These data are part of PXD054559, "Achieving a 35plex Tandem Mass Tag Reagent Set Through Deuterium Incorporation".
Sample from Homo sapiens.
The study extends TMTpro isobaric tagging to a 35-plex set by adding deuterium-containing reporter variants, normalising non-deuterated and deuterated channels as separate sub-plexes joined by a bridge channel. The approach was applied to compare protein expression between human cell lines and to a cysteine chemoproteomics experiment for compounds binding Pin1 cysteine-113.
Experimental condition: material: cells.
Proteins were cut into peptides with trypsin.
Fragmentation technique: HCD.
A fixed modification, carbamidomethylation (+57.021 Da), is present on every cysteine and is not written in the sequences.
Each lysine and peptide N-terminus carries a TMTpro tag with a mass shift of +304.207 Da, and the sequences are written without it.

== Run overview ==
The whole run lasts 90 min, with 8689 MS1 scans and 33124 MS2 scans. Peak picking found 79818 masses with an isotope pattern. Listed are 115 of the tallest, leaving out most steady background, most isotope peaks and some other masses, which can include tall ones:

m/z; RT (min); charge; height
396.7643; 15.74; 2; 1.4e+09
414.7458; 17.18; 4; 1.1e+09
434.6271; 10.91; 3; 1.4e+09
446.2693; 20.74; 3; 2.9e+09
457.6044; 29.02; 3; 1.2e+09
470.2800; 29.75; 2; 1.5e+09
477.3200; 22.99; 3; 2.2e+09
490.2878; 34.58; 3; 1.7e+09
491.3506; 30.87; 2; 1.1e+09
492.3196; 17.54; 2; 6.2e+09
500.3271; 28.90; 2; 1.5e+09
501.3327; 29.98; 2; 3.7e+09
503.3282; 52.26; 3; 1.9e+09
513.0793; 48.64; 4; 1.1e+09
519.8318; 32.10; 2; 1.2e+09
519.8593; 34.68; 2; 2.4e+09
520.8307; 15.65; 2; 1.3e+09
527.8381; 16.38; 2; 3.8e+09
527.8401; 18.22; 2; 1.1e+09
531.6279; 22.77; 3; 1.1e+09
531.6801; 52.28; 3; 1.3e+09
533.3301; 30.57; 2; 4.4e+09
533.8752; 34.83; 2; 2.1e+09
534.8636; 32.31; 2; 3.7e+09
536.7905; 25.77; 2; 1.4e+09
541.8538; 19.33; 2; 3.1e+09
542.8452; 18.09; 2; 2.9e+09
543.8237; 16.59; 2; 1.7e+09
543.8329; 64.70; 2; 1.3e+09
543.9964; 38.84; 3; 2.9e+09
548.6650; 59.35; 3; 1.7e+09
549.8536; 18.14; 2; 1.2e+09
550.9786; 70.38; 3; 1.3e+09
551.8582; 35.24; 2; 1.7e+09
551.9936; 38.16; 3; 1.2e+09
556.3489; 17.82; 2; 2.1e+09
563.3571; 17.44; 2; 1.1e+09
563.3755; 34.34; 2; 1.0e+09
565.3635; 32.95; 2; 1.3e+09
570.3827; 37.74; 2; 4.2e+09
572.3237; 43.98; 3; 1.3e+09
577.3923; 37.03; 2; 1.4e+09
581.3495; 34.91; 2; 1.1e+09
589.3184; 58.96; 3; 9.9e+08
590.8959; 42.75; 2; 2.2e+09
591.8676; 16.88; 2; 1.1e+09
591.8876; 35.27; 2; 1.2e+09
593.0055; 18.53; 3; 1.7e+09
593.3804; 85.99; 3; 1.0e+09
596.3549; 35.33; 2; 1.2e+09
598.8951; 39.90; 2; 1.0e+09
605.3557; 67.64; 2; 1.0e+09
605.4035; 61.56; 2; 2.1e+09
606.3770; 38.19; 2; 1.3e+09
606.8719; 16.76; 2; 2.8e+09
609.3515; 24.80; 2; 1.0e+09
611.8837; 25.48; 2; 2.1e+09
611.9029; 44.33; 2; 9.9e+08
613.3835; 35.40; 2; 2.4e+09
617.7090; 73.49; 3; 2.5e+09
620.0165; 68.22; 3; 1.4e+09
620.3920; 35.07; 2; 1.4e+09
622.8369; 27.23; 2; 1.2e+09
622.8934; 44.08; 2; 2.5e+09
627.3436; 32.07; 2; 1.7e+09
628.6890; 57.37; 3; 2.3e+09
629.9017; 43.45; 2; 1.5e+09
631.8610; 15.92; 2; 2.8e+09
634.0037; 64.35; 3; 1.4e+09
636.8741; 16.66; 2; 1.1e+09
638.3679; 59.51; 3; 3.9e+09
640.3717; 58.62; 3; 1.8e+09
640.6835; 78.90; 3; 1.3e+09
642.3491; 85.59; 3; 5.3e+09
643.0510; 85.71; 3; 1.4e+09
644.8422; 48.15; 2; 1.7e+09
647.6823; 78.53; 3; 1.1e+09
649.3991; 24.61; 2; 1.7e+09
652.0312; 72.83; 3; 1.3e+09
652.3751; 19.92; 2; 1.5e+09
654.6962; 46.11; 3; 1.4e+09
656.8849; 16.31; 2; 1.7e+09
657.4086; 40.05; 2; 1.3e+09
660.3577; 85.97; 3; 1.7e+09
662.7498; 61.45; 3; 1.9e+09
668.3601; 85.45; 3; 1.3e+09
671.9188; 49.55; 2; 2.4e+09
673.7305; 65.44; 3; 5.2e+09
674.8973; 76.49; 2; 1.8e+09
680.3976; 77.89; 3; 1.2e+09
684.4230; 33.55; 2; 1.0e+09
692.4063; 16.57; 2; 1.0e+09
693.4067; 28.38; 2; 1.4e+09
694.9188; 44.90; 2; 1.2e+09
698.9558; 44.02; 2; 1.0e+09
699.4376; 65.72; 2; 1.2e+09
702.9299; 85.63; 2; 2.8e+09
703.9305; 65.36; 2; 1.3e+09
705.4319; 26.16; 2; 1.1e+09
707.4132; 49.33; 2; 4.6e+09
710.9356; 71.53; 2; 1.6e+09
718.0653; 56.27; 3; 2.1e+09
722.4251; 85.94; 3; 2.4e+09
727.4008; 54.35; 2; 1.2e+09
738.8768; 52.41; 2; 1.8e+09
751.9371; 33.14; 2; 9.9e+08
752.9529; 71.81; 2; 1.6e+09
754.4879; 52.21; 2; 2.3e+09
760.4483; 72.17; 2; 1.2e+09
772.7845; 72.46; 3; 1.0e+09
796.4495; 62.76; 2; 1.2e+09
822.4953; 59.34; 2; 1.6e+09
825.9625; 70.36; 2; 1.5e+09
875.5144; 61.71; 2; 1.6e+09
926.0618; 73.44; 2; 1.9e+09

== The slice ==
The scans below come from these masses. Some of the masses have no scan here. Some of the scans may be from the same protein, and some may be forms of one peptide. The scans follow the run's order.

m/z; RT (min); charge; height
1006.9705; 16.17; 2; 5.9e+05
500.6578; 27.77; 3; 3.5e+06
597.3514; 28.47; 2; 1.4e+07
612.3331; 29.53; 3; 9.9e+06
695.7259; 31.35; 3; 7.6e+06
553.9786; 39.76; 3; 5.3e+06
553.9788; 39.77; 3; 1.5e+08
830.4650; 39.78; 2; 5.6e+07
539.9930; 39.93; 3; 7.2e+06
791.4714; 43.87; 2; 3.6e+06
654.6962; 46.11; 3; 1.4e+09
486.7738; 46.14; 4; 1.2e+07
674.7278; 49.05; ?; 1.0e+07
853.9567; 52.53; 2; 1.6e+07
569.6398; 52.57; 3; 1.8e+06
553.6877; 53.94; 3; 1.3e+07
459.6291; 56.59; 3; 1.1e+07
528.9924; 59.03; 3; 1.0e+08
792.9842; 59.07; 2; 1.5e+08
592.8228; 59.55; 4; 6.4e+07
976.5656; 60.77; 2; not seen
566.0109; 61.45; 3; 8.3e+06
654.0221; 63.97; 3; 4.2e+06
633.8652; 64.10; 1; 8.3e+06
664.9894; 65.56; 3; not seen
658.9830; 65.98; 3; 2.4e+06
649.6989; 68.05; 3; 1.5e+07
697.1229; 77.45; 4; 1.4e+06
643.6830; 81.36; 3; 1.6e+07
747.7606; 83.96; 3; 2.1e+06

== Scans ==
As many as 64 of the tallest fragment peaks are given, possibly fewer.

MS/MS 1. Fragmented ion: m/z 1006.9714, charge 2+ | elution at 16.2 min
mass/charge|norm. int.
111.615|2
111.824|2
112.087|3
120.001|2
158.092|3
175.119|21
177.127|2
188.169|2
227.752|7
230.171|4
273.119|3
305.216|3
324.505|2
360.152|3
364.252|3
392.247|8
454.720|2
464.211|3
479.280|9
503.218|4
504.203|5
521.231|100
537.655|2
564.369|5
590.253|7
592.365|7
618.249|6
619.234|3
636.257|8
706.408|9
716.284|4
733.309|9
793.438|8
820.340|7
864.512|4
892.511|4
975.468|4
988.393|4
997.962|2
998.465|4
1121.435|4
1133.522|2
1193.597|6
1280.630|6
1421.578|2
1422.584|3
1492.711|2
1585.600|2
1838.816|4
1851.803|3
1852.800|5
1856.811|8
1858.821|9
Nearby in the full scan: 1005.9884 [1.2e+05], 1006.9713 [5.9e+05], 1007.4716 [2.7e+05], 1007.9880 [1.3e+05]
Interpretation: SSINSVDGESPN[+0.9840]GSSDR [99%]
Peak labels: {"y5+": 521.231, "y1+": 175.119, "b4+": 706.408, "y7+": 733.309, "b2+": 479.280, "b1+": 392.247, "y6+": 636.257, "b5+": 793.438, "b3+": 592.365, "y8+": 820.340, "y6-H2O+": 618.249, "b9+": 1193.597, "b10+": 1280.630, "y5-NH3+": 504.203, "a3+": 564.369, "y11+": 1121.435, "b16+": 1838.816, "b6+": 892.511, "y7-NH3+": 716.284, "parent-NH3++": 998.465, "a6+": 864.512, "y5-H2O+": 503.218, "y10-H2O+": 988.393, "y3-NH3+": 360.152, "y14+ isotope": 1422.584, "y1-NH3+": 158.092, "y4+": 464.211, "tag ion": 305.216, "y2-NH3+": 273.119, "a1+": 364.252, "immonium R-NH3": 112.087, "y6-NH3+": 619.234, "b12+": 1492.711, "y14+": 1421.578, "parent-H2O++": 997.962}

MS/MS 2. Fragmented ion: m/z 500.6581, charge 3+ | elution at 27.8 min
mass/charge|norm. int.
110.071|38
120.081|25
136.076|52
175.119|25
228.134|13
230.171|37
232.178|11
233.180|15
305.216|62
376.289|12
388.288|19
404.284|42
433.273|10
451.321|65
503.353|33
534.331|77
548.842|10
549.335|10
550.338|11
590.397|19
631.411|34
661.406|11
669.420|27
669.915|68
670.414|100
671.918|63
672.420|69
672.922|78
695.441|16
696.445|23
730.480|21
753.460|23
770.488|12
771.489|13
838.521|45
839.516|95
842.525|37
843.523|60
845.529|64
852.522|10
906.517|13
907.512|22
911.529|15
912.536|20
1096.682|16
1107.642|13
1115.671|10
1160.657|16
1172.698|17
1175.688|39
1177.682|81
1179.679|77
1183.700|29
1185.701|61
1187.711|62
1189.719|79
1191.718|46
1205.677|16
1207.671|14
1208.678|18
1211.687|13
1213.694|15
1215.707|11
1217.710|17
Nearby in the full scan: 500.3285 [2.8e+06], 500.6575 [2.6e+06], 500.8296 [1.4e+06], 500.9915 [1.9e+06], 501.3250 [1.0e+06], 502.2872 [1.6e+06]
Interpretation: VVQVYRK [95%]
Peak labels: {"y1+": 451.321, "tag ion": 305.216, "immonium Y": 136.076, "b1+": 404.284, "b3+": 631.411, "b2+": 503.353, "y3-NH3+": 753.460, "b4+": 730.480, "y2-NH3+": 590.397, "y6+": 1096.682, "y3+": 770.488, "a1+": 376.289, "y6++": 548.842, "y4-NH3+": 852.522}

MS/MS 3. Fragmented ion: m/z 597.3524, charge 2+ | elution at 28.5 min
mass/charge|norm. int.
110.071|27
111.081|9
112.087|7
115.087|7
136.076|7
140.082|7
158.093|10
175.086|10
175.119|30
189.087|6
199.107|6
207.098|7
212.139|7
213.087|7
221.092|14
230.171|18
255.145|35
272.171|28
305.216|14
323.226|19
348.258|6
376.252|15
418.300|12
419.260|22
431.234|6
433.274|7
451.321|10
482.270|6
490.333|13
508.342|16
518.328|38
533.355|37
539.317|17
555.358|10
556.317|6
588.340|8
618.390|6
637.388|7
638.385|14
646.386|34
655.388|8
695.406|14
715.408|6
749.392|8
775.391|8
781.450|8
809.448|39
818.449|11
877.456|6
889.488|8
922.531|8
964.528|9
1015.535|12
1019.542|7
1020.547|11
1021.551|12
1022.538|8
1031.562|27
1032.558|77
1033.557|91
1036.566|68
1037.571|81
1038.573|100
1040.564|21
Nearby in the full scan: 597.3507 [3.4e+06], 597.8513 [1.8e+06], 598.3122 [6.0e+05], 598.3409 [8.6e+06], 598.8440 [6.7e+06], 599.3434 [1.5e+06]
Interpretation: AYVGNLPR [99%]
Peak labels: {"b5+": 809.448, "y2-NH3+": 255.145, "y1+": 175.119, "y2+": 272.171, "b2+": 539.317, "b1+": 376.252, "b4+": 695.406, "tag ion": 305.216, "b3+": 638.385, "y7+": 818.449, "y1-NH3+": 158.093, "parent-H2O++": 588.340, "y6+": 655.388, "b6+": 922.531, "a5+": 781.450, "immonium Y": 136.076, "immonium R-NH3": 112.087, "a1+": 348.258, "y5+": 556.317, "y4-NH3+": 482.270}

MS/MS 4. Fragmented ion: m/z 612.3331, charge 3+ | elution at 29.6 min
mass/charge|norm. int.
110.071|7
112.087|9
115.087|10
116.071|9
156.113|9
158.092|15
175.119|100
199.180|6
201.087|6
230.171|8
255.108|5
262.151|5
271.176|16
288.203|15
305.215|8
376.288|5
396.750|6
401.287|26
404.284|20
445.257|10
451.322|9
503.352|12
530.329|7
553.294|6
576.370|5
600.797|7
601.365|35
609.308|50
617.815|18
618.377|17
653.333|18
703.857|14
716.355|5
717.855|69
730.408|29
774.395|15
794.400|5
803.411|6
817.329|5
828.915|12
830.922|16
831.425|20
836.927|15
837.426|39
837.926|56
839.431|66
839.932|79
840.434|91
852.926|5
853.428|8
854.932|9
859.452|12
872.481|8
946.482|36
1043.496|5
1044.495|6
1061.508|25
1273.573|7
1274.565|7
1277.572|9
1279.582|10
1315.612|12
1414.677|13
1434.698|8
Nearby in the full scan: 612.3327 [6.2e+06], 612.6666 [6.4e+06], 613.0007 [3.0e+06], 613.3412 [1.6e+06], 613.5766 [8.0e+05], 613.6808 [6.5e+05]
Interpretation: VVDRDSEEAEIIR [99%]
Peak labels: {"y1+": 175.119, "b10++": 717.855, "y10++": 609.308, "y8+": 946.482, "y5+": 601.365, "y6+": 730.408, "y3+": 401.287, "y9+": 1061.508, "b1+": 404.284, "b9++": 653.333, "b8++": 617.815, "b3+": 618.377, "y2-NH3+": 271.176, "b11++": 774.395, "y2+": 288.203, "y1-NH3+": 158.092, "y12-NH3+": 1414.677, "b2+": 503.352, "y7+": 859.452, "y11-NH3+": 1315.612, "b5++": 445.257, "immonium R-NH3": 112.087, "tag ion": 305.215, "b10+": 1434.698, "b5-NH3+": 872.481, "y10-NH3++": 600.797, "y4+": 530.329, "b7++": 553.294, "y9-H2O+ isotope": 1044.495, "EA internal": 201.087, "y9-H2O+": 1043.496, "a1+": 376.288, "y12++": 716.355}

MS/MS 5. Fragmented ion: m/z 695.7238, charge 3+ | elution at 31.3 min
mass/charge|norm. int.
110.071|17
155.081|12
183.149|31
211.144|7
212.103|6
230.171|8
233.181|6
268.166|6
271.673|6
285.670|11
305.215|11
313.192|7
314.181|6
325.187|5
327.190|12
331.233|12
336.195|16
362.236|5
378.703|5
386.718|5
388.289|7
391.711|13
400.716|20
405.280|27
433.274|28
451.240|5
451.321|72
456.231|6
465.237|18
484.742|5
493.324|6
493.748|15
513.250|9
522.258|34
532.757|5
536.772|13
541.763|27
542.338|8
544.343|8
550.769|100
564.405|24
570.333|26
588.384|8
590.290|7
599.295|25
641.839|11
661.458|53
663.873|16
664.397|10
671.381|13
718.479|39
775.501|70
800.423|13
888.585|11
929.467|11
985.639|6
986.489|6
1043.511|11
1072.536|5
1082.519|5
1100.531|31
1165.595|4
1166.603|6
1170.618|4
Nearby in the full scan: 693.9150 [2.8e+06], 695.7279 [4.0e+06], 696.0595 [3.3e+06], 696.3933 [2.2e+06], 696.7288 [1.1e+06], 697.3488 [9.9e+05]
Interpretation: QHTEEGGGPLGGPLK [99%]
Peak labels: {"b8++": 550.769, "y1+": 451.321, "y5+": 775.501, "y3+": 661.458, "y4+": 718.479, "b7++": 522.258, "PL-CO internal": 183.149, "b8+": 1100.531, "b1+": 433.274, "b8-H2O++": 541.763, "a1+": 405.280, "b2+": 570.333, "b9++": 599.295, "y2+": 564.405, "b4++": 400.716, "b5++": 465.237, "immonium H": 110.071, "b3++": 336.195, "b6++": 493.748, "b4-H2O++": 391.711, "b4+": 800.423, "b3+": 671.381, "GP internal": 155.081, "y3++": 331.233, "b3-H2O++": 327.190, "y6+": 888.585, "tag ion": 305.215, "b2++": 285.670, "b7+": 1043.511, "b5+": 929.467, "b7-H2O++": 513.250, "a2+": 542.338, "PL internal": 211.144, "b9-H2O++": 590.290, "GPL internal": 268.166, "GGP internal": 212.103, "b5-H2O++": 456.231, "b6+": 986.489, "y7+": 985.639, "y7++": 493.324, "b6-H2O++": 484.742, "GGPL internal": 325.187, "a8+": 1072.536, "b8-H2O+": 1082.519}

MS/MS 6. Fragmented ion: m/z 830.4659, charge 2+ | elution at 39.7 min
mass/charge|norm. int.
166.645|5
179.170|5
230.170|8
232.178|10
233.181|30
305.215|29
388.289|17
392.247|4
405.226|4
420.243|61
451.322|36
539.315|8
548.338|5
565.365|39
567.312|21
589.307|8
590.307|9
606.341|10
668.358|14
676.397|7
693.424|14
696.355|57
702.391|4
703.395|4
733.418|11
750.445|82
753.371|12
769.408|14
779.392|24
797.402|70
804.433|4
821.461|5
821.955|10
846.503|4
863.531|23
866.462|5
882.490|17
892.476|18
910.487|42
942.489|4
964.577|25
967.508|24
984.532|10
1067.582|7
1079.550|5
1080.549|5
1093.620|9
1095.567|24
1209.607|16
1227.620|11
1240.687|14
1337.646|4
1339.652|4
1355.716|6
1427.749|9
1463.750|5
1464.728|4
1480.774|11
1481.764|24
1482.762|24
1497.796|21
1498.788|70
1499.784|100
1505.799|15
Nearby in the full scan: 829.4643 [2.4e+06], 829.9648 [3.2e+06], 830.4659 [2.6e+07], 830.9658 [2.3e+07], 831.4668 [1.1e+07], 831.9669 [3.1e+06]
Interpretation: DFETIGQNK [99%]
Peak labels: {"y4+": 750.445, "b4+": 797.402, "b1+": 420.243, "b3+": 696.355, "b5+": 910.487, "y2+": 565.365, "y1+": 451.322, "tag ion": 305.215, "y6+": 964.577, "b7+": 1095.567, "b6+": 967.508, "b4-H2O+": 779.392, "y5+": 863.531, "b2+": 567.312, "b5-H2O+": 892.476, "a5+": 882.490, "b8+": 1209.607, "y8+": 1240.687, "y3+": 693.424, "a3+": 668.358, "a4+": 769.408, "y4-NH3+": 733.418, "parent-NH3++": 821.955, "y7+": 1093.620, "a2+": 539.315, "y3-NH3+": 676.397, "parent-H2O++": 821.461, "y2-NH3+": 548.338, "a1+": 392.247, "y5-NH3+": 846.503}

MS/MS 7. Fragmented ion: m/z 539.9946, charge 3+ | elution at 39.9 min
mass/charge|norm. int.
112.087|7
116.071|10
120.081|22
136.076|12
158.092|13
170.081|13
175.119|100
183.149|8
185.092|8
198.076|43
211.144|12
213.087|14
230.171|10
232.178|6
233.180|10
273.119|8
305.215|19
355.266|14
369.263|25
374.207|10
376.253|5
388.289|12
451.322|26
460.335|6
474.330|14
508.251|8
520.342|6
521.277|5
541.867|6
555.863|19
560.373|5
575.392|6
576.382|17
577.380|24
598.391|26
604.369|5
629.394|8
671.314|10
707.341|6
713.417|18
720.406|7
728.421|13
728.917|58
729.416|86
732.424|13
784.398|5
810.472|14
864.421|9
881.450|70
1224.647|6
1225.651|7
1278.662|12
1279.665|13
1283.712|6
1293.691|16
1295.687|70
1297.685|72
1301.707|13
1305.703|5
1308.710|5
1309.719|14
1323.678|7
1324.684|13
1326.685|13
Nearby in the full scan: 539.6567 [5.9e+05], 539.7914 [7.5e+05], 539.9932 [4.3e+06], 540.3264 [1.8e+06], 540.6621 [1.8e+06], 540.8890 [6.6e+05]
Interpretation: KPLYFADR [99%]
Peak labels: {"y1+": 175.119, "y7+": 881.450, "b1++": 369.263, "immonium F": 120.081, "tag ion": 305.215, "b4++": 555.863, "b7-H2O++": 713.417, "b3++": 474.330, "y1-NH3+": 158.092, "immonium Y": 136.076, "PLY internal": 374.207, "y5+": 671.314, "y7-NH3+": 864.421, "y2-NH3+": 273.119, "b5++": 629.394, "y4+": 508.251, "immonium R-NH3": 112.087, "PLYFAD internal": 707.341, "y6+": 784.398, "PLYF internal": 521.277}

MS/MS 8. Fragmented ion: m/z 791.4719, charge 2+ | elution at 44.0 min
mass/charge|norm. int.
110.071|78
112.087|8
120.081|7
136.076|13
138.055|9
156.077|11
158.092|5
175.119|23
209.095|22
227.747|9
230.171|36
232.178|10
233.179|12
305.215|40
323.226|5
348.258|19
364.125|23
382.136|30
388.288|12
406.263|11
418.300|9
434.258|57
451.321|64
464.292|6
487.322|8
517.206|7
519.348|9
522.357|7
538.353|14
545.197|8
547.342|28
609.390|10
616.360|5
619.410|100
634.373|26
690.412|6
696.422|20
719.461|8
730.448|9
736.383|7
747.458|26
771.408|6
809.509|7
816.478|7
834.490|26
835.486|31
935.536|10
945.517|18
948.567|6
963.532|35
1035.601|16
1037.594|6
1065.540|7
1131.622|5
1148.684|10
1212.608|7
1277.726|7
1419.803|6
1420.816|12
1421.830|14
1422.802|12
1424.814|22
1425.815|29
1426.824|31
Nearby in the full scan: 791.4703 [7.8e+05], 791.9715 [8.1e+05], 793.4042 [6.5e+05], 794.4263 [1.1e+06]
Interpretation: EISLSEPAK [99%]
Peak labels: {"y3+": 619.410, "y1+": 451.321, "b1+": 434.258, "tag ion": 305.215, "b6+": 963.532, "y5+": 835.486, "b2+": 547.342, "b4+": 747.458, "b3+": 634.373, "b5+": 834.490, "b6-H2O+": 945.517, "y7+": 1035.601, "a1+": 406.263, "y8+": 1148.684, "a6+": 935.536, "y4-H2O+": 730.448, "a2+": 519.348, "a4+": 719.461, "y2+": 522.357, "b5-H2O+": 816.478, "y6+": 948.567, "b3-H2O+": 616.360, "b8+": 1131.622}

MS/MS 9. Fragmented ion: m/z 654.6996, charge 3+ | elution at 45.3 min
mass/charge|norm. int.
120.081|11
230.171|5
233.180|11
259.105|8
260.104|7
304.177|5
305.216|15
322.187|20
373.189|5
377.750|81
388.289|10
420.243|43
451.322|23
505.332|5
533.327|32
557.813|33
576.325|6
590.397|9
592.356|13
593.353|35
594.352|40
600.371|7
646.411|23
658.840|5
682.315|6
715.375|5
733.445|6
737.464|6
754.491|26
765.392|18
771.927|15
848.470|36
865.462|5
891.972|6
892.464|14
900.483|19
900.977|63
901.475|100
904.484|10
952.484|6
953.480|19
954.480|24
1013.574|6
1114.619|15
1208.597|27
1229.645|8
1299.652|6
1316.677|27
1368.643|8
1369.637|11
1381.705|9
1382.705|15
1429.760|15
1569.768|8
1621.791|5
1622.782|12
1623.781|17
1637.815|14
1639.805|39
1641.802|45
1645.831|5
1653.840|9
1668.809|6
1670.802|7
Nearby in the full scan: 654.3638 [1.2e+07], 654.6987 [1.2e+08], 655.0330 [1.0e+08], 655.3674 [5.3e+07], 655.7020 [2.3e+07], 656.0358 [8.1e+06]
Interpretation: DIISDTSGDFRK [99%]
Peak labels: {"y3++": 377.750, "b1+": 420.243, "b5+": 848.470, "y7++": 557.813, "b2+": 533.327, "b9+": 1208.597, "y9+": 1316.677, "y3+": 754.491, "b3+": 646.411, "y1+": 451.322, "y10+": 1429.760, "tag ion": 305.216, "y11++": 771.927, "y7+": 1114.619, "immonium F": 120.081, "y2-NH3+": 590.397, "y8+": 1229.645, "b4+": 733.445, "y3-NH3+": 737.464, "y9-NH3+": 1299.652, "y6+": 1013.574, "a2+": 505.332, "y9++": 658.840, "FR internal": 304.177}

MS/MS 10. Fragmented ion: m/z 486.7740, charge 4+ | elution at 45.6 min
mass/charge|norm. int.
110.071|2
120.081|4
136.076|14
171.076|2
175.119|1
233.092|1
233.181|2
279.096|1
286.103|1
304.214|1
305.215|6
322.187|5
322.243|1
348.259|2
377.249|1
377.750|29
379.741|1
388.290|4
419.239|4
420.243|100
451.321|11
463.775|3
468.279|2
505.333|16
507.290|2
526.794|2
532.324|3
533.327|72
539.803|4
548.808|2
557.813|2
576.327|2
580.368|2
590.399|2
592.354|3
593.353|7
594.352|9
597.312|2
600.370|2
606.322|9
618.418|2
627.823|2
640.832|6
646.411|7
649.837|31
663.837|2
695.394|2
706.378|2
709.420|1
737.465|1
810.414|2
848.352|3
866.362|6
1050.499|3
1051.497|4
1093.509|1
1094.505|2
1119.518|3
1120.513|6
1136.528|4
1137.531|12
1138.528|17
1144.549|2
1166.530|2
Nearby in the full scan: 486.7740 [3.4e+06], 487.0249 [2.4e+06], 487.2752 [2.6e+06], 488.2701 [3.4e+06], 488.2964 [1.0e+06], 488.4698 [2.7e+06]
Relative to scan 9, this peptide measures about 18.01 Da lighter. The peaks in common include scan 9's b1+, b2+, b3+, y1+ and y3++. Moved by the same mass, divided by the ion's charge: scan 9's y7++ to 548.808, y9++ to 649.837.
Interpretation: DIISDT[-18.0106]SGDFRK [55%]; alternatively DIISD[-18.0106]TSGDFRK [30%]; alternatively something else [15%]
Peak labels (first sequence): {"b1+": 420.243, "b2+": 533.327, "y9++": 649.837, "y3++": 377.750, "a2+": 505.333, "y1+": 451.321, "y8++": 606.322, "b3+": 646.411, "y9-H2O++": 640.832, "tag ion": 305.215, "y7-H2O++": 539.803, "immonium F": 120.081, "y5++": 463.775, "y2-NH3+": 590.399, "y6++": 507.290, "y10++": 706.378, "T[-18.0106]S internal": 171.076, "y8-H2O++": 597.312, "y7++": 548.808, "a3+": 618.418, "y3-NH3+": 737.465, "SDT[-18.0106] internal": 286.103, "y2++": 304.214}

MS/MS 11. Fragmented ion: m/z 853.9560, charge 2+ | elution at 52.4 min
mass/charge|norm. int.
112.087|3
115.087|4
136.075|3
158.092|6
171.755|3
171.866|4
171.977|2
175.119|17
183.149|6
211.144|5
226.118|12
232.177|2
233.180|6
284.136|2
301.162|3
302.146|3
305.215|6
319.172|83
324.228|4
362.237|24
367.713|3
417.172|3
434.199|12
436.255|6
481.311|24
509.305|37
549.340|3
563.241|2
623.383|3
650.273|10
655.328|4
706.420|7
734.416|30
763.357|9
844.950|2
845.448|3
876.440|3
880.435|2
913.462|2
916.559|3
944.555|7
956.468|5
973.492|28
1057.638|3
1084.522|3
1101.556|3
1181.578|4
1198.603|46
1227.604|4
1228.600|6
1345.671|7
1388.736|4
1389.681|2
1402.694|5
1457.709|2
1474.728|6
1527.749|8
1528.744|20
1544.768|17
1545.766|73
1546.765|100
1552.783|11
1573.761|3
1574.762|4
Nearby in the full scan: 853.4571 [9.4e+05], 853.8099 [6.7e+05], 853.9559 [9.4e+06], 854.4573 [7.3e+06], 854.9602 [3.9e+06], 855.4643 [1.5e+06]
Interpretation: GFPQPILSEDGSR [99%]
Peak labels: {"y3+": 319.172, "y11+": 1198.603, "b2+": 509.305, "b4+": 734.416, "y9+": 973.492, "a2+": 481.311, "b1+": 362.237, "y1+": 175.119, "PQ internal": 226.118, "y4+": 434.199, "y6+": 650.273, "y7+": 763.357, "y12+": 1345.671, "b6+": 944.555, "a4+": 706.420, "PI-CO internal": 183.149, "PQPI internal": 436.255, "tag ion": 305.215, "y1-NH3+": 158.092, "y9-NH3+": 956.468, "PI internal": 211.144, "PIL internal": 324.228, "PILSED internal": 655.328, "b10+": 1388.736, "y11-NH3+": 1181.578, "y3-H2O+": 301.162, "y4-NH3+": 417.172, "a6+": 916.559, "y10+": 1101.556, "y3-NH3+": 302.146, "b7+": 1057.638, "y8+": 876.440, "y10-NH3+": 1084.522, "PQPIL internal": 549.340, "immonium R-NH3": 112.087, "parent-NH3++": 845.448, "y5+": 563.241, "parent-H2O++": 844.950}

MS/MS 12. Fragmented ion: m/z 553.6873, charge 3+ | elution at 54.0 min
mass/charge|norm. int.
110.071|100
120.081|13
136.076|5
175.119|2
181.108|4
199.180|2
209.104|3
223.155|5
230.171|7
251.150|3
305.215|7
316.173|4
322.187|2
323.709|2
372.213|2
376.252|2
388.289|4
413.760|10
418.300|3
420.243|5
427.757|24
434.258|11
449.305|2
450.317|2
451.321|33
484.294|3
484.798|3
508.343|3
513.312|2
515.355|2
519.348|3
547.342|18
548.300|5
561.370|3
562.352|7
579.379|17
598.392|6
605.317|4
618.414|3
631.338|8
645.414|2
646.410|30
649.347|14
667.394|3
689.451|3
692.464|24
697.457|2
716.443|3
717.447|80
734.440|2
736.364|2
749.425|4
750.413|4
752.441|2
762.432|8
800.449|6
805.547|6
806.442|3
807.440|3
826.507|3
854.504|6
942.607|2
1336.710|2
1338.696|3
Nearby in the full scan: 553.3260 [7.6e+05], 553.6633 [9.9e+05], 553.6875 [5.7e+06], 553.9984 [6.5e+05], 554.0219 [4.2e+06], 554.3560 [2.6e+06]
Interpretation: EIVAHIIQK [99%]
Peak labels: {"immonium H": 110.071, "b4+": 717.447, "y1+": 451.321, "b3+": 646.410, "b5++": 427.757, "y3+": 692.464, "b2+": 547.342, "y2+": 579.379, "b1+": 434.258, "y2-NH3+": 562.352, "tag ion": 305.215, "y4+": 805.547, "b5+": 854.504, "HI-CO internal": 223.155, "AH-CO internal": 181.108, "HI internal": 251.150, "a5+": 826.507, "a2+": 519.348, "b6++ isotope": 484.798, "a4+": 689.451, "b6++": 484.294, "y2-H2O+": 561.370, "a3+": 618.414, "AH internal": 209.104, "AHI internal": 322.187, "y5+": 942.607}

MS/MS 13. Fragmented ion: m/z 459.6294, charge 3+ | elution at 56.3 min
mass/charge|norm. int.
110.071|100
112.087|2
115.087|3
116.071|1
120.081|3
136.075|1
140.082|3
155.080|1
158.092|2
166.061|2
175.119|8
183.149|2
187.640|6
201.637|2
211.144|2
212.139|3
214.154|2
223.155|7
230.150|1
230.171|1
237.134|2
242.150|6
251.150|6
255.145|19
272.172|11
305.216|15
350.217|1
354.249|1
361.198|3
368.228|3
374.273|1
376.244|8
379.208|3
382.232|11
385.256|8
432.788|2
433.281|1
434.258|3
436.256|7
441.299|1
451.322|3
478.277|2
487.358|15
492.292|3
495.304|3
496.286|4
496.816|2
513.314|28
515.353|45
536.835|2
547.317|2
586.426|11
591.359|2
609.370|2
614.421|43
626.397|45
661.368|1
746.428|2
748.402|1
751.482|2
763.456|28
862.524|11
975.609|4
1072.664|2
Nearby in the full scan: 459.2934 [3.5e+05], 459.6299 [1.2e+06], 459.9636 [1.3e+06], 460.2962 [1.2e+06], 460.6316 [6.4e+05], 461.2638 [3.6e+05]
Interpretation: PLVHLQLPR [99%]
Peak labels: {"immonium H": 110.071, "b2+": 515.353, "y5+": 626.397, "b3+": 614.421, "y6+": 763.456, "y4+": 513.314, "y2-NH3+": 255.145, "tag ion": 305.216, "a2+": 487.358, "y2+": 272.172, "a3+": 586.426, "y6++": 382.232, "y7+": 862.524, "b4++": 376.244, "y1+": 175.119, "y3+": 385.256, "HL-CO internal": 223.155, "HL internal": 251.150, "LQ internal": 242.150, "y4-NH3+": 496.286, "y8+": 975.609, "y4-H2O+": 495.304, "HLQL internal": 492.292, "y3-NH3+": 368.228, "HLQ internal": 379.208, "LP internal": 211.144, "y1-NH3+": 158.092, "VH internal": 237.134, "LP-CO internal": 183.149, "b6++": 496.816, "immonium R-NH3": 112.087, "VHLQ internal": 478.277, "b4+": 751.482, "LQ-CO internal": 214.154, "y6-NH3+": 746.428, "b5++": 432.788, "y5-NH3+": 609.370, "a1+": 374.273, "LVH internal": 350.217}

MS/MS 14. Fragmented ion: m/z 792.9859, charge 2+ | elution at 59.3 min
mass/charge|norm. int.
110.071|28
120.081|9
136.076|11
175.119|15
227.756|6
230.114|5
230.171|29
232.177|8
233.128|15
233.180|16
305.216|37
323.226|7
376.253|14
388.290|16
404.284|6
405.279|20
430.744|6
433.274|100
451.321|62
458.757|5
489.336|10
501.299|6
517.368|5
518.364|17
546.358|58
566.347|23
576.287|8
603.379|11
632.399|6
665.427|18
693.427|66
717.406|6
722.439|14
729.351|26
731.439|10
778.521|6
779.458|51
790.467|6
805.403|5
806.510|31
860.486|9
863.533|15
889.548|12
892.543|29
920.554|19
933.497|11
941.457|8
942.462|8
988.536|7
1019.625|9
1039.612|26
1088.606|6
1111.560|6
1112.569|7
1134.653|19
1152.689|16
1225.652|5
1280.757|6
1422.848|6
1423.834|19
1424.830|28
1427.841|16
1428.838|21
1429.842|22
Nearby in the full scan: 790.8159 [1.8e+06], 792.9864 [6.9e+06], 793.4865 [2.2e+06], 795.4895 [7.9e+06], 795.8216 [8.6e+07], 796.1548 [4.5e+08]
Interpretation: QIFLGGVDK [99%]
Peak labels: {"b1+": 433.274, "b3+": 693.427, "y1+": 451.321, "b2+": 546.358, "y5+": 779.458, "tag ion": 305.216, "b4+": 806.510, "y6+": 892.543, "y7+": 1039.612, "y2+": 566.347, "a1+": 405.279, "b6+": 920.554, "b8+": 1134.653, "a2+": 518.364, "y8+": 1152.689, "b5+": 863.533, "y4+": 722.439, "immonium F": 120.081, "b7+": 1019.625, "a4+": 778.521}

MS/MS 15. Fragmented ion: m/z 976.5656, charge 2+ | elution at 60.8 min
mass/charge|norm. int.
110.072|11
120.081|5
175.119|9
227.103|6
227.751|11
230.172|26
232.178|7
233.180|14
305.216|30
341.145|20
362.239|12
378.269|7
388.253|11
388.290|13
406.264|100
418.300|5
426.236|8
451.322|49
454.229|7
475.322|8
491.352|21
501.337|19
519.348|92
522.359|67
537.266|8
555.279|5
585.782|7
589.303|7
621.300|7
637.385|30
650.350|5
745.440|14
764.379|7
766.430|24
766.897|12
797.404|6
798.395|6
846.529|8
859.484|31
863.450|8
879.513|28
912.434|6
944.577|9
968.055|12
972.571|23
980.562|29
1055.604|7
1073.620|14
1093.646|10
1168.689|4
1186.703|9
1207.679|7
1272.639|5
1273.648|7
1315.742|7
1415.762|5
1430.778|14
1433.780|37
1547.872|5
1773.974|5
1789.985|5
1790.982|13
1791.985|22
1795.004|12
Interpretation: TLPENLTLEDAK [99%]
Peak labels: {"b1+": 406.264, "b2+": 519.348, "y2+": 522.359, "y1+": 451.322, "y10+": 1433.780, "b5+": 859.484, "tag ion": 305.216, "y3+": 637.385, "y6+": 980.562, "y5+": 879.513, "y4+": 766.430, "b6+": 972.571, "a2+": 491.352, "PEN internal": 341.145, "b2-H2O+": 501.337, "b4+": 745.440, "b10+": 1430.778, "b7+": 1073.620, "parent-NH3++": 968.055, "y7+": 1093.646, "b8+": 1186.703, "a6+": 944.577, "y8+": 1207.679, "LPEN internal": 454.229, "a1+": 378.269, "b9+": 1315.742, "b7-H2O+": 1055.604, "PE internal": 227.103, "y10-H2O+": 1415.762, "PENLT internal": 555.279, "b8-H2O+": 1168.689}

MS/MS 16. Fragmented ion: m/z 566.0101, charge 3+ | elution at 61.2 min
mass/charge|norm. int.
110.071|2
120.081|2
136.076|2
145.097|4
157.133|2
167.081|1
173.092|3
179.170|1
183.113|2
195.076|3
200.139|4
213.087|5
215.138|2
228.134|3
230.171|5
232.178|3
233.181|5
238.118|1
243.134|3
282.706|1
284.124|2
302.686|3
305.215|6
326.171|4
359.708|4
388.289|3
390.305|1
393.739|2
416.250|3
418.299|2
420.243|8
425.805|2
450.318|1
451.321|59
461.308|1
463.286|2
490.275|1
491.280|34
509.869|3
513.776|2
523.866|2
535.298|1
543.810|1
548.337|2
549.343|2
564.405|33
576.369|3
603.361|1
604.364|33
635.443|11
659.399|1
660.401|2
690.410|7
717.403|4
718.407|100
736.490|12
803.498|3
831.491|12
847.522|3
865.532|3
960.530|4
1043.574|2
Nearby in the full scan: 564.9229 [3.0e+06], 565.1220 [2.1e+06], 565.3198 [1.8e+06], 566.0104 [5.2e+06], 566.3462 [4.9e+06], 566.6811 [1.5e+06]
Interpretation: DALNIETAIK [99%]
Peak labels: {"b4+": 718.407, "y1+": 451.321, "b2+": 491.280, "b3+": 604.364, "y2+": 564.405, "b5+": 831.491, "y4+": 736.490, "y3+": 635.443, "b1+": 420.243, "a4+": 690.410, "tag ion": 305.215, "TA-CO internal": 145.097, "LN-CO internal": 200.139, "b6+": 960.530, "LN internal": 228.134, "a3+": 576.369, "y5+": 865.532, "y5-H2O+": 847.522, "TA internal": 173.092, "a5+": 803.498, "IE internal": 243.134, "a2+": 463.286, "b7-H2O+": 1043.574, "IE-CO internal": 215.138, "y2++": 282.706}

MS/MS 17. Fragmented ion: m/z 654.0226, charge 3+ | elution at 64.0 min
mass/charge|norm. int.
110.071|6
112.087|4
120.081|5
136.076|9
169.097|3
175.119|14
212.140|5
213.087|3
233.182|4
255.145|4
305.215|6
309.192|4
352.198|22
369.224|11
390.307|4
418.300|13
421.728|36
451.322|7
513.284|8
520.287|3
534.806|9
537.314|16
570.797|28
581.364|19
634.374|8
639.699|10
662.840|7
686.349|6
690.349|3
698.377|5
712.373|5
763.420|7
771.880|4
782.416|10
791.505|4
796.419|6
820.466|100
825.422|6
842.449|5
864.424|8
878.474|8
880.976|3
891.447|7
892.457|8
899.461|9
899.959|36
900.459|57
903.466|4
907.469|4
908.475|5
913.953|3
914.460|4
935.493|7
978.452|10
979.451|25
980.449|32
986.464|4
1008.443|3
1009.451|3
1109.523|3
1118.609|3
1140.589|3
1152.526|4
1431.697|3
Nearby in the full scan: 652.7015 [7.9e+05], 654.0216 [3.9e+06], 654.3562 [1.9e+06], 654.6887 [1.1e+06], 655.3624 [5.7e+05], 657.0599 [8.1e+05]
Interpretation: IYPLPDDPSVPAPPR with a sodium ion in place of a proton (+21.982 Da) (unlocalised) [90%]
Peak labels: {"y8+": 820.466, "y3-NH3+": 352.198, "b2+": 581.364, "y5+": 537.314, "y1+": 175.119, "b1+": 418.300, "y3+": 369.224, "immonium Y": 136.076, "y9+": 935.493, "tag ion": 305.215, "y2-NH3+": 255.145, "immonium R-NH3": 112.087, "b4+": 791.505, "y14++": 771.880, "y11-NH3+": 1152.526, "a1+": 390.307, "b7+": 1140.589, "y5-NH3+": 520.287, "y13++": 690.349}

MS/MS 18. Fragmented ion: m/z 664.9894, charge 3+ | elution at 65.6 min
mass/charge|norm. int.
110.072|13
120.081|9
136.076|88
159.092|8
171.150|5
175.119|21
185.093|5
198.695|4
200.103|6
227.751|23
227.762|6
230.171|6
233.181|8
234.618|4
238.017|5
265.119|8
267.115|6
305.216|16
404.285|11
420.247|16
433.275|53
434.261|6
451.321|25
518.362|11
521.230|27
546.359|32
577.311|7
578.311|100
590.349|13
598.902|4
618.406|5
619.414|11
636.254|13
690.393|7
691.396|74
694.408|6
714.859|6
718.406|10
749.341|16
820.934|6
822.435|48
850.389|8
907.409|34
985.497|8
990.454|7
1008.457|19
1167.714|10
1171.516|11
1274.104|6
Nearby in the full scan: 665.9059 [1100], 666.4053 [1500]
Interpretation: GTDIMYTGTLDCWR [99%]
Peak labels: {"b3+": 578.311, "immonium Y": 136.076, "b4+": 691.396, "b5+": 822.435, "y7+": 907.409, "y3+": 521.230, "y1+": 175.119, "y8+": 1008.457, "y5+": 749.341, "tag ion": 305.216, "y4+": 636.254, "y9+": 1171.516, "immonium W": 159.092, "b6+": 985.497, "y6+": 850.389, "YT internal": 265.119, "y8-H2O+": 990.454}

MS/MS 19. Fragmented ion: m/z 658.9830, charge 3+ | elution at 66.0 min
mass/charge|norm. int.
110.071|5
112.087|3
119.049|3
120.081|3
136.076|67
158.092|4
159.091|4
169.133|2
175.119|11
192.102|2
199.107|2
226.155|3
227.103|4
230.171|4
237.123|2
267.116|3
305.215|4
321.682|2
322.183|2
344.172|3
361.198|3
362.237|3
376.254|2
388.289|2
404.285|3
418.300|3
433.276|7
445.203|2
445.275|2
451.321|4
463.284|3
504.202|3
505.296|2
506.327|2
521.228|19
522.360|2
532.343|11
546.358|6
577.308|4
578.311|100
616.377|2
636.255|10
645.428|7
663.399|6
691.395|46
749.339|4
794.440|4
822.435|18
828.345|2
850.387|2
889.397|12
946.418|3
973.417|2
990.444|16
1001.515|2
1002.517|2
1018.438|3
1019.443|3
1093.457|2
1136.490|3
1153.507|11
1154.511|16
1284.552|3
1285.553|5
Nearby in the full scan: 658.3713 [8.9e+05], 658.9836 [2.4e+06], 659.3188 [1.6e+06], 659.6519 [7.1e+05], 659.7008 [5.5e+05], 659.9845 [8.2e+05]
Against scan 18, the neutral mass is about 18.02 Da lighter. Shared peaks include that scan's b3+, b4+, b5+, y1+, y3+, y4+ and y5+. Moved by the same mass: scan 18's y7+ to 889.397, y8+ to 990.444, y9+ to 1153.507.
Interpretation: GTDIMYTGT[-18.0106]LDCWR [50%]; alternatively GTDIMYT[-18.0106]GTLDCWR [20%]; alternatively something else [30%]
Peak labels (first sequence): {"b3+": 578.311, "immonium Y": 136.076, "b4+": 691.395, "y3+": 521.228, "b5+": 822.435, "y9+ isotope": 1154.511, "y8+": 990.444, "y7+": 889.397, "y9+": 1153.507, "y1+": 175.119, "y4+": 636.255, "a4+": 663.399, "tag ion": 305.215, "y5+": 749.339, "immonium W": 159.091, "y1-NH3+": 158.092, "a5+": 794.440, "b2+": 463.284, "b1+": 362.237, "y9-NH3+": 1136.490, "y2+": 361.198, "y3-NH3+": 504.202, "y2-NH3+": 344.172, "immonium R-NH3": 112.087, "y10+": 1284.552, "b2-H2O+": 445.275, "y7++": 445.203, "y8-NH3+": 973.417}

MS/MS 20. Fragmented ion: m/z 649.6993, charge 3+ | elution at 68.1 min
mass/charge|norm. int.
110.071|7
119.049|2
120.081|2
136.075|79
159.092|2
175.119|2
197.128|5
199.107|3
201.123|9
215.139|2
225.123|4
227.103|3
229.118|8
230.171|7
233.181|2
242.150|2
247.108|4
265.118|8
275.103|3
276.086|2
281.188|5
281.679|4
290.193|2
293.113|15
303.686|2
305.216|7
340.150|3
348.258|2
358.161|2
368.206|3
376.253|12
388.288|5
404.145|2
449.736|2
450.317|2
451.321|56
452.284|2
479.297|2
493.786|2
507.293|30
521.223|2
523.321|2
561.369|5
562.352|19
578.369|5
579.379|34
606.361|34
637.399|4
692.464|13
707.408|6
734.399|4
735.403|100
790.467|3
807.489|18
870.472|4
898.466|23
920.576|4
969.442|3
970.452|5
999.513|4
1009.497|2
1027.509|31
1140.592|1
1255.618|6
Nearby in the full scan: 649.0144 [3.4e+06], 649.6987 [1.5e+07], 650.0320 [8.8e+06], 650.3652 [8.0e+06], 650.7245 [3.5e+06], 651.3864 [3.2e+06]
Interpretation: AMVEYEIDLQK [99%]
Peak labels: {"b4+": 735.403, "immonium Y": 136.075, "y1+": 451.321, "b3+": 606.361, "y2+": 579.379, "b6+": 1027.509, "b2+": 507.293, "b5+": 898.466, "y2-NH3+": 562.352, "y4+": 807.489, "EY internal": 293.113, "y3+": 692.464, "b1+": 376.253, "VE-CO internal": 201.123, "VE internal": 229.118, "EY-CO internal": 265.118, "tag ion": 305.216, "b8+": 1255.618, "a4+": 707.408, "y2-H2O+": 561.369, "a3+": 578.369, "a5+": 870.472, "y2-NH3++": 281.679, "y5+": 920.576, "a6+": 999.513, "EID-H2O internal": 340.150, "y4-NH3+": 790.467, "EY-H2O internal": 275.103, "VEYE internal": 521.223, "EID internal": 358.161, "a1+": 348.258, "a2+": 479.297, "y2++": 290.193, "LQ internal": 242.150, "b6-H2O+": 1009.497, "b7+": 1140.592}

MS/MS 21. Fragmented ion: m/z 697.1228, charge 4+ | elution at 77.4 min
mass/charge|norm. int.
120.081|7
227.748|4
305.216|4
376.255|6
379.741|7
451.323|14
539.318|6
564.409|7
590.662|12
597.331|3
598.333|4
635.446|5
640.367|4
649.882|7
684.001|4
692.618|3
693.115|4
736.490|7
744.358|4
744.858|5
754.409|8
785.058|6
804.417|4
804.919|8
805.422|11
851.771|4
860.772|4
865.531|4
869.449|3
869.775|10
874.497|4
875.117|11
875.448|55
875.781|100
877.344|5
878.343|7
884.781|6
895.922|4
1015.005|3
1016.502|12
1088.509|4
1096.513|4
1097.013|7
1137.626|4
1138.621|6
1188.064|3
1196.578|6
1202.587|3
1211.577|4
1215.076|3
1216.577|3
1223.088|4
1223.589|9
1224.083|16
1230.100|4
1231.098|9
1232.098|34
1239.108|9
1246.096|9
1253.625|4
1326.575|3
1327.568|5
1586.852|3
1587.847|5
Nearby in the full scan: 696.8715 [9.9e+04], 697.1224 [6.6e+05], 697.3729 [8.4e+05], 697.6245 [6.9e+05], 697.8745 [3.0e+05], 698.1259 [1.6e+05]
Relative to scan 16, this peptide measures about 1089.45 Da heavier. Recurring here: scan 16's y1+, y2+, y3+ and y4+.
Interpretation: AYTNFDAERDALNIETAIK + a sodium ion in place of a proton (+21.982 Da) (site open) [90%]
Peak labels: {"y1+": 451.323, "y13+++": 590.662, "b6+": 1016.502, "b4+": 754.409, "y2+": 564.409, "y9++": 649.882, "immonium F": 120.081, "y4+": 736.490, "b1+": 376.255, "b2+": 539.318, "y3+": 635.446, "b10++ isotope": 744.858, "b10++": 744.358, "tag ion": 305.216, "b3+": 640.367, "b8+": 1216.577, "parent-H2O++++": 692.618}

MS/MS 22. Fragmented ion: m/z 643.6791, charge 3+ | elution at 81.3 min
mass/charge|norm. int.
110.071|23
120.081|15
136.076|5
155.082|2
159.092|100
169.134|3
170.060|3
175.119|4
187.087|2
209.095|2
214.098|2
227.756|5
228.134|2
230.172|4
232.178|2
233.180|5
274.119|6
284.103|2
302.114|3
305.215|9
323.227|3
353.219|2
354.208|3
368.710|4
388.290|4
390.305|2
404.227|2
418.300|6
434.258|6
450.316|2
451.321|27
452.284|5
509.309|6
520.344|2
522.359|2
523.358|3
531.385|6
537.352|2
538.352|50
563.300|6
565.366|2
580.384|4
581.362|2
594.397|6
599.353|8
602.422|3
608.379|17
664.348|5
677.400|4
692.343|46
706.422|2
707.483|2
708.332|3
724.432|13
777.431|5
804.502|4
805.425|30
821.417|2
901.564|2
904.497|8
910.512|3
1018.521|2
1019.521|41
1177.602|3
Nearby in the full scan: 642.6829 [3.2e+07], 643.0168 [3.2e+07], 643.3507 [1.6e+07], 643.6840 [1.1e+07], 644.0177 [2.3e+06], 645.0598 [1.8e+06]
Interpretation: EEEIVDWWSK [99%]
Peak labels: {"immonium W": 159.092, "y2+": 538.352, "b3+": 692.343, "b6+": 1019.521, "b4+": 805.425, "y1+": 451.321, "y3+": 724.432, "tag ion": 305.215, "b5+": 904.497, "b1+": 434.258, "b2+": 563.300, "WS internal": 274.119, "a3+": 664.348, "a4+": 777.431, "DW internal": 302.114, "y3-NH3++": 354.208, "y4+": 910.512, "y2-H2O+": 520.344, "y3-H2O+": 706.422}

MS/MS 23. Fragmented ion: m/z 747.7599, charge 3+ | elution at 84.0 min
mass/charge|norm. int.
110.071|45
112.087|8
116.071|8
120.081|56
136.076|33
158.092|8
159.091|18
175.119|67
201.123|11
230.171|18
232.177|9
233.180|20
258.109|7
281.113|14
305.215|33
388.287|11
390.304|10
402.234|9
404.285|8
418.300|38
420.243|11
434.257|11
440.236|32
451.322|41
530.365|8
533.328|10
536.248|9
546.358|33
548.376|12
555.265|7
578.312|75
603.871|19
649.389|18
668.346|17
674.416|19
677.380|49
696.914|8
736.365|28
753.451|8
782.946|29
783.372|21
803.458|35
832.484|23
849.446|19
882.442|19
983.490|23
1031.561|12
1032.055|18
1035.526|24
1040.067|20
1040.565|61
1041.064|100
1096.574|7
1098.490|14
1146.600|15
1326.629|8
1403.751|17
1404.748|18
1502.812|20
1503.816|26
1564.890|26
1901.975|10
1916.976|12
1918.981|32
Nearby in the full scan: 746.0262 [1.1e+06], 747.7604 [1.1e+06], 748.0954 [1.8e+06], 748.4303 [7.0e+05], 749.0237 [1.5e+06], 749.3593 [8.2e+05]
Interpretation: GTDVPKWISIMTER [99%]
Peak labels: {"b3+": 578.312, "y1+": 175.119, "b4+": 677.380, "tag ion": 305.215, "y10++": 782.946, "y6+": 736.365, "y10+": 1564.890, "y8+": 1035.526, "y11++": 832.484, "y7+": 849.446, "b6++": 603.871, "immonium W": 159.091, "y4+": 536.248, "y1-NH3+": 158.092, "b7++": 696.914, "immonium R-NH3": 112.087, "b8++": 753.451}

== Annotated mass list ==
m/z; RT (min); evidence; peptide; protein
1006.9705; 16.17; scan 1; SSINSVDGESPN[+0.9840]GSSDR; TBC1D23
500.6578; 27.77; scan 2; VVQVYRK; RPL26L1 (or a close relative)
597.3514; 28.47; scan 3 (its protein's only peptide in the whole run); AYVGNLPR; USP13 (rests on one peptide)
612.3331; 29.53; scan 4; VVDRDSEEAEIIR; PARP1
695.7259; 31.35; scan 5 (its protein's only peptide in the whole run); QHTEEGGGPLGGPLK; TRIT1 (rests on one peptide)
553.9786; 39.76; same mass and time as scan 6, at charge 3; DFETIGQNK; MYOF
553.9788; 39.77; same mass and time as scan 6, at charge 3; DFETIGQNK; MYOF
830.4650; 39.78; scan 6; DFETIGQNK; MYOF
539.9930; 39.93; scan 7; KPLYFADR; ANXA2
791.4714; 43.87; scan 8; EISLSEPAK; SIMC1 (or a close relative)
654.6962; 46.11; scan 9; DIISDTSGDFRK; ANXA2 (or a close relative)
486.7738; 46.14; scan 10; DIISDT[-18.0106]SGDFRK (site uncertain); ANXA2 (or a close relative)
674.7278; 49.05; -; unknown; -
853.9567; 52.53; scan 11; GFPQPILSEDGSR; MYOF
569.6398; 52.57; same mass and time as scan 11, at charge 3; GFPQPILSEDGSR; MYOF
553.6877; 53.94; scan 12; EIVAHIIQK; SIMC1 (or a close relative)
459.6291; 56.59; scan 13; PLVHLQLPR; TBC1D23
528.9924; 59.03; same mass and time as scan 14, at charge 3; QIFLGGVDK; SLC25A5 (or a close relative)
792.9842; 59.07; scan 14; QIFLGGVDK; SLC25A5 (or a close relative)
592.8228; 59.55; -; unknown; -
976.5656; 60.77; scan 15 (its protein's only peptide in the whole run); TLPENLTLEDAK; KAT2A (rests on one peptide)
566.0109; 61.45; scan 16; DALNIETAIK; ANXA2 (or a close relative)
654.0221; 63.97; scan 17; IYPLPDDPSVPAPPR with a sodium ion in place of a proton (+21.982 Da); the site is not settled; MYOF
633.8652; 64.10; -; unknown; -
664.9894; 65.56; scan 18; GTDIMYTGTLDCWR; SLC25A5
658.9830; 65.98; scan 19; GTDIMYTGT[-18.0106]LDCWR (uncertain); SLC25A5, if the peptide is right
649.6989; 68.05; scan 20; AMVEYEIDLQK; PARP1
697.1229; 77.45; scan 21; AYTNFDAERDALNIETAIK + a sodium ion in place of a proton (+21.982 Da) (site open); ANXA2 (or a close relative)
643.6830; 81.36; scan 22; EEEIVDWWSK; MYOF
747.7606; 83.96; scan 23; GTDVPKWISIMTER; ANXA2 (or a close relative)

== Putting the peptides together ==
- Scans 1 and 13: 2 peptides of TBC1 domain family member 23 (TBC1D23, Q9NUY8). These scans cover residues 134-142 and 465-481 of its 699 residues.
- Scans 4 and 20: 2 peptides of Poly [ADP-ribose] polymerase 1 (PARP1, P09874). These scans cover residues 685-695 and 803-815 of its 1014 residues.
- Scans 6, 11, 17 and 22: 4 peptides of Myoferlin (MYOF, Q9NZM1). These scans cover residues 71-79, 1447-1456, 1526-1540 and 1685-1697 of its 2061 residues.
- Scans 7, 9, 10, 16, 21 and 23: 5 peptides of Annexin A2 (ANXA2, P07355). These scans cover residues 29-47, 158-169, 207-220 and 266-273 of its 339 residues. 4 of the peptides could also come from a close relative.
- Scans 8 and 12: 2 peptides of Isoform 5 of SUMO-interacting motif-containing protein 1 (SIMC1, Q8NDZ2-5). These scans cover residues 421-429 and 523-531 of its 891 residues. Each could also come from a close relative.
- Scans 14 and 18: 2 peptides of ADP/ATP translocase 2 (SLC25A5, P05141). These scans cover residues 97-105 and 246-259 of its 298 residues. 1 of the peptides could also come from a close relative. Scan 19 may belong here too.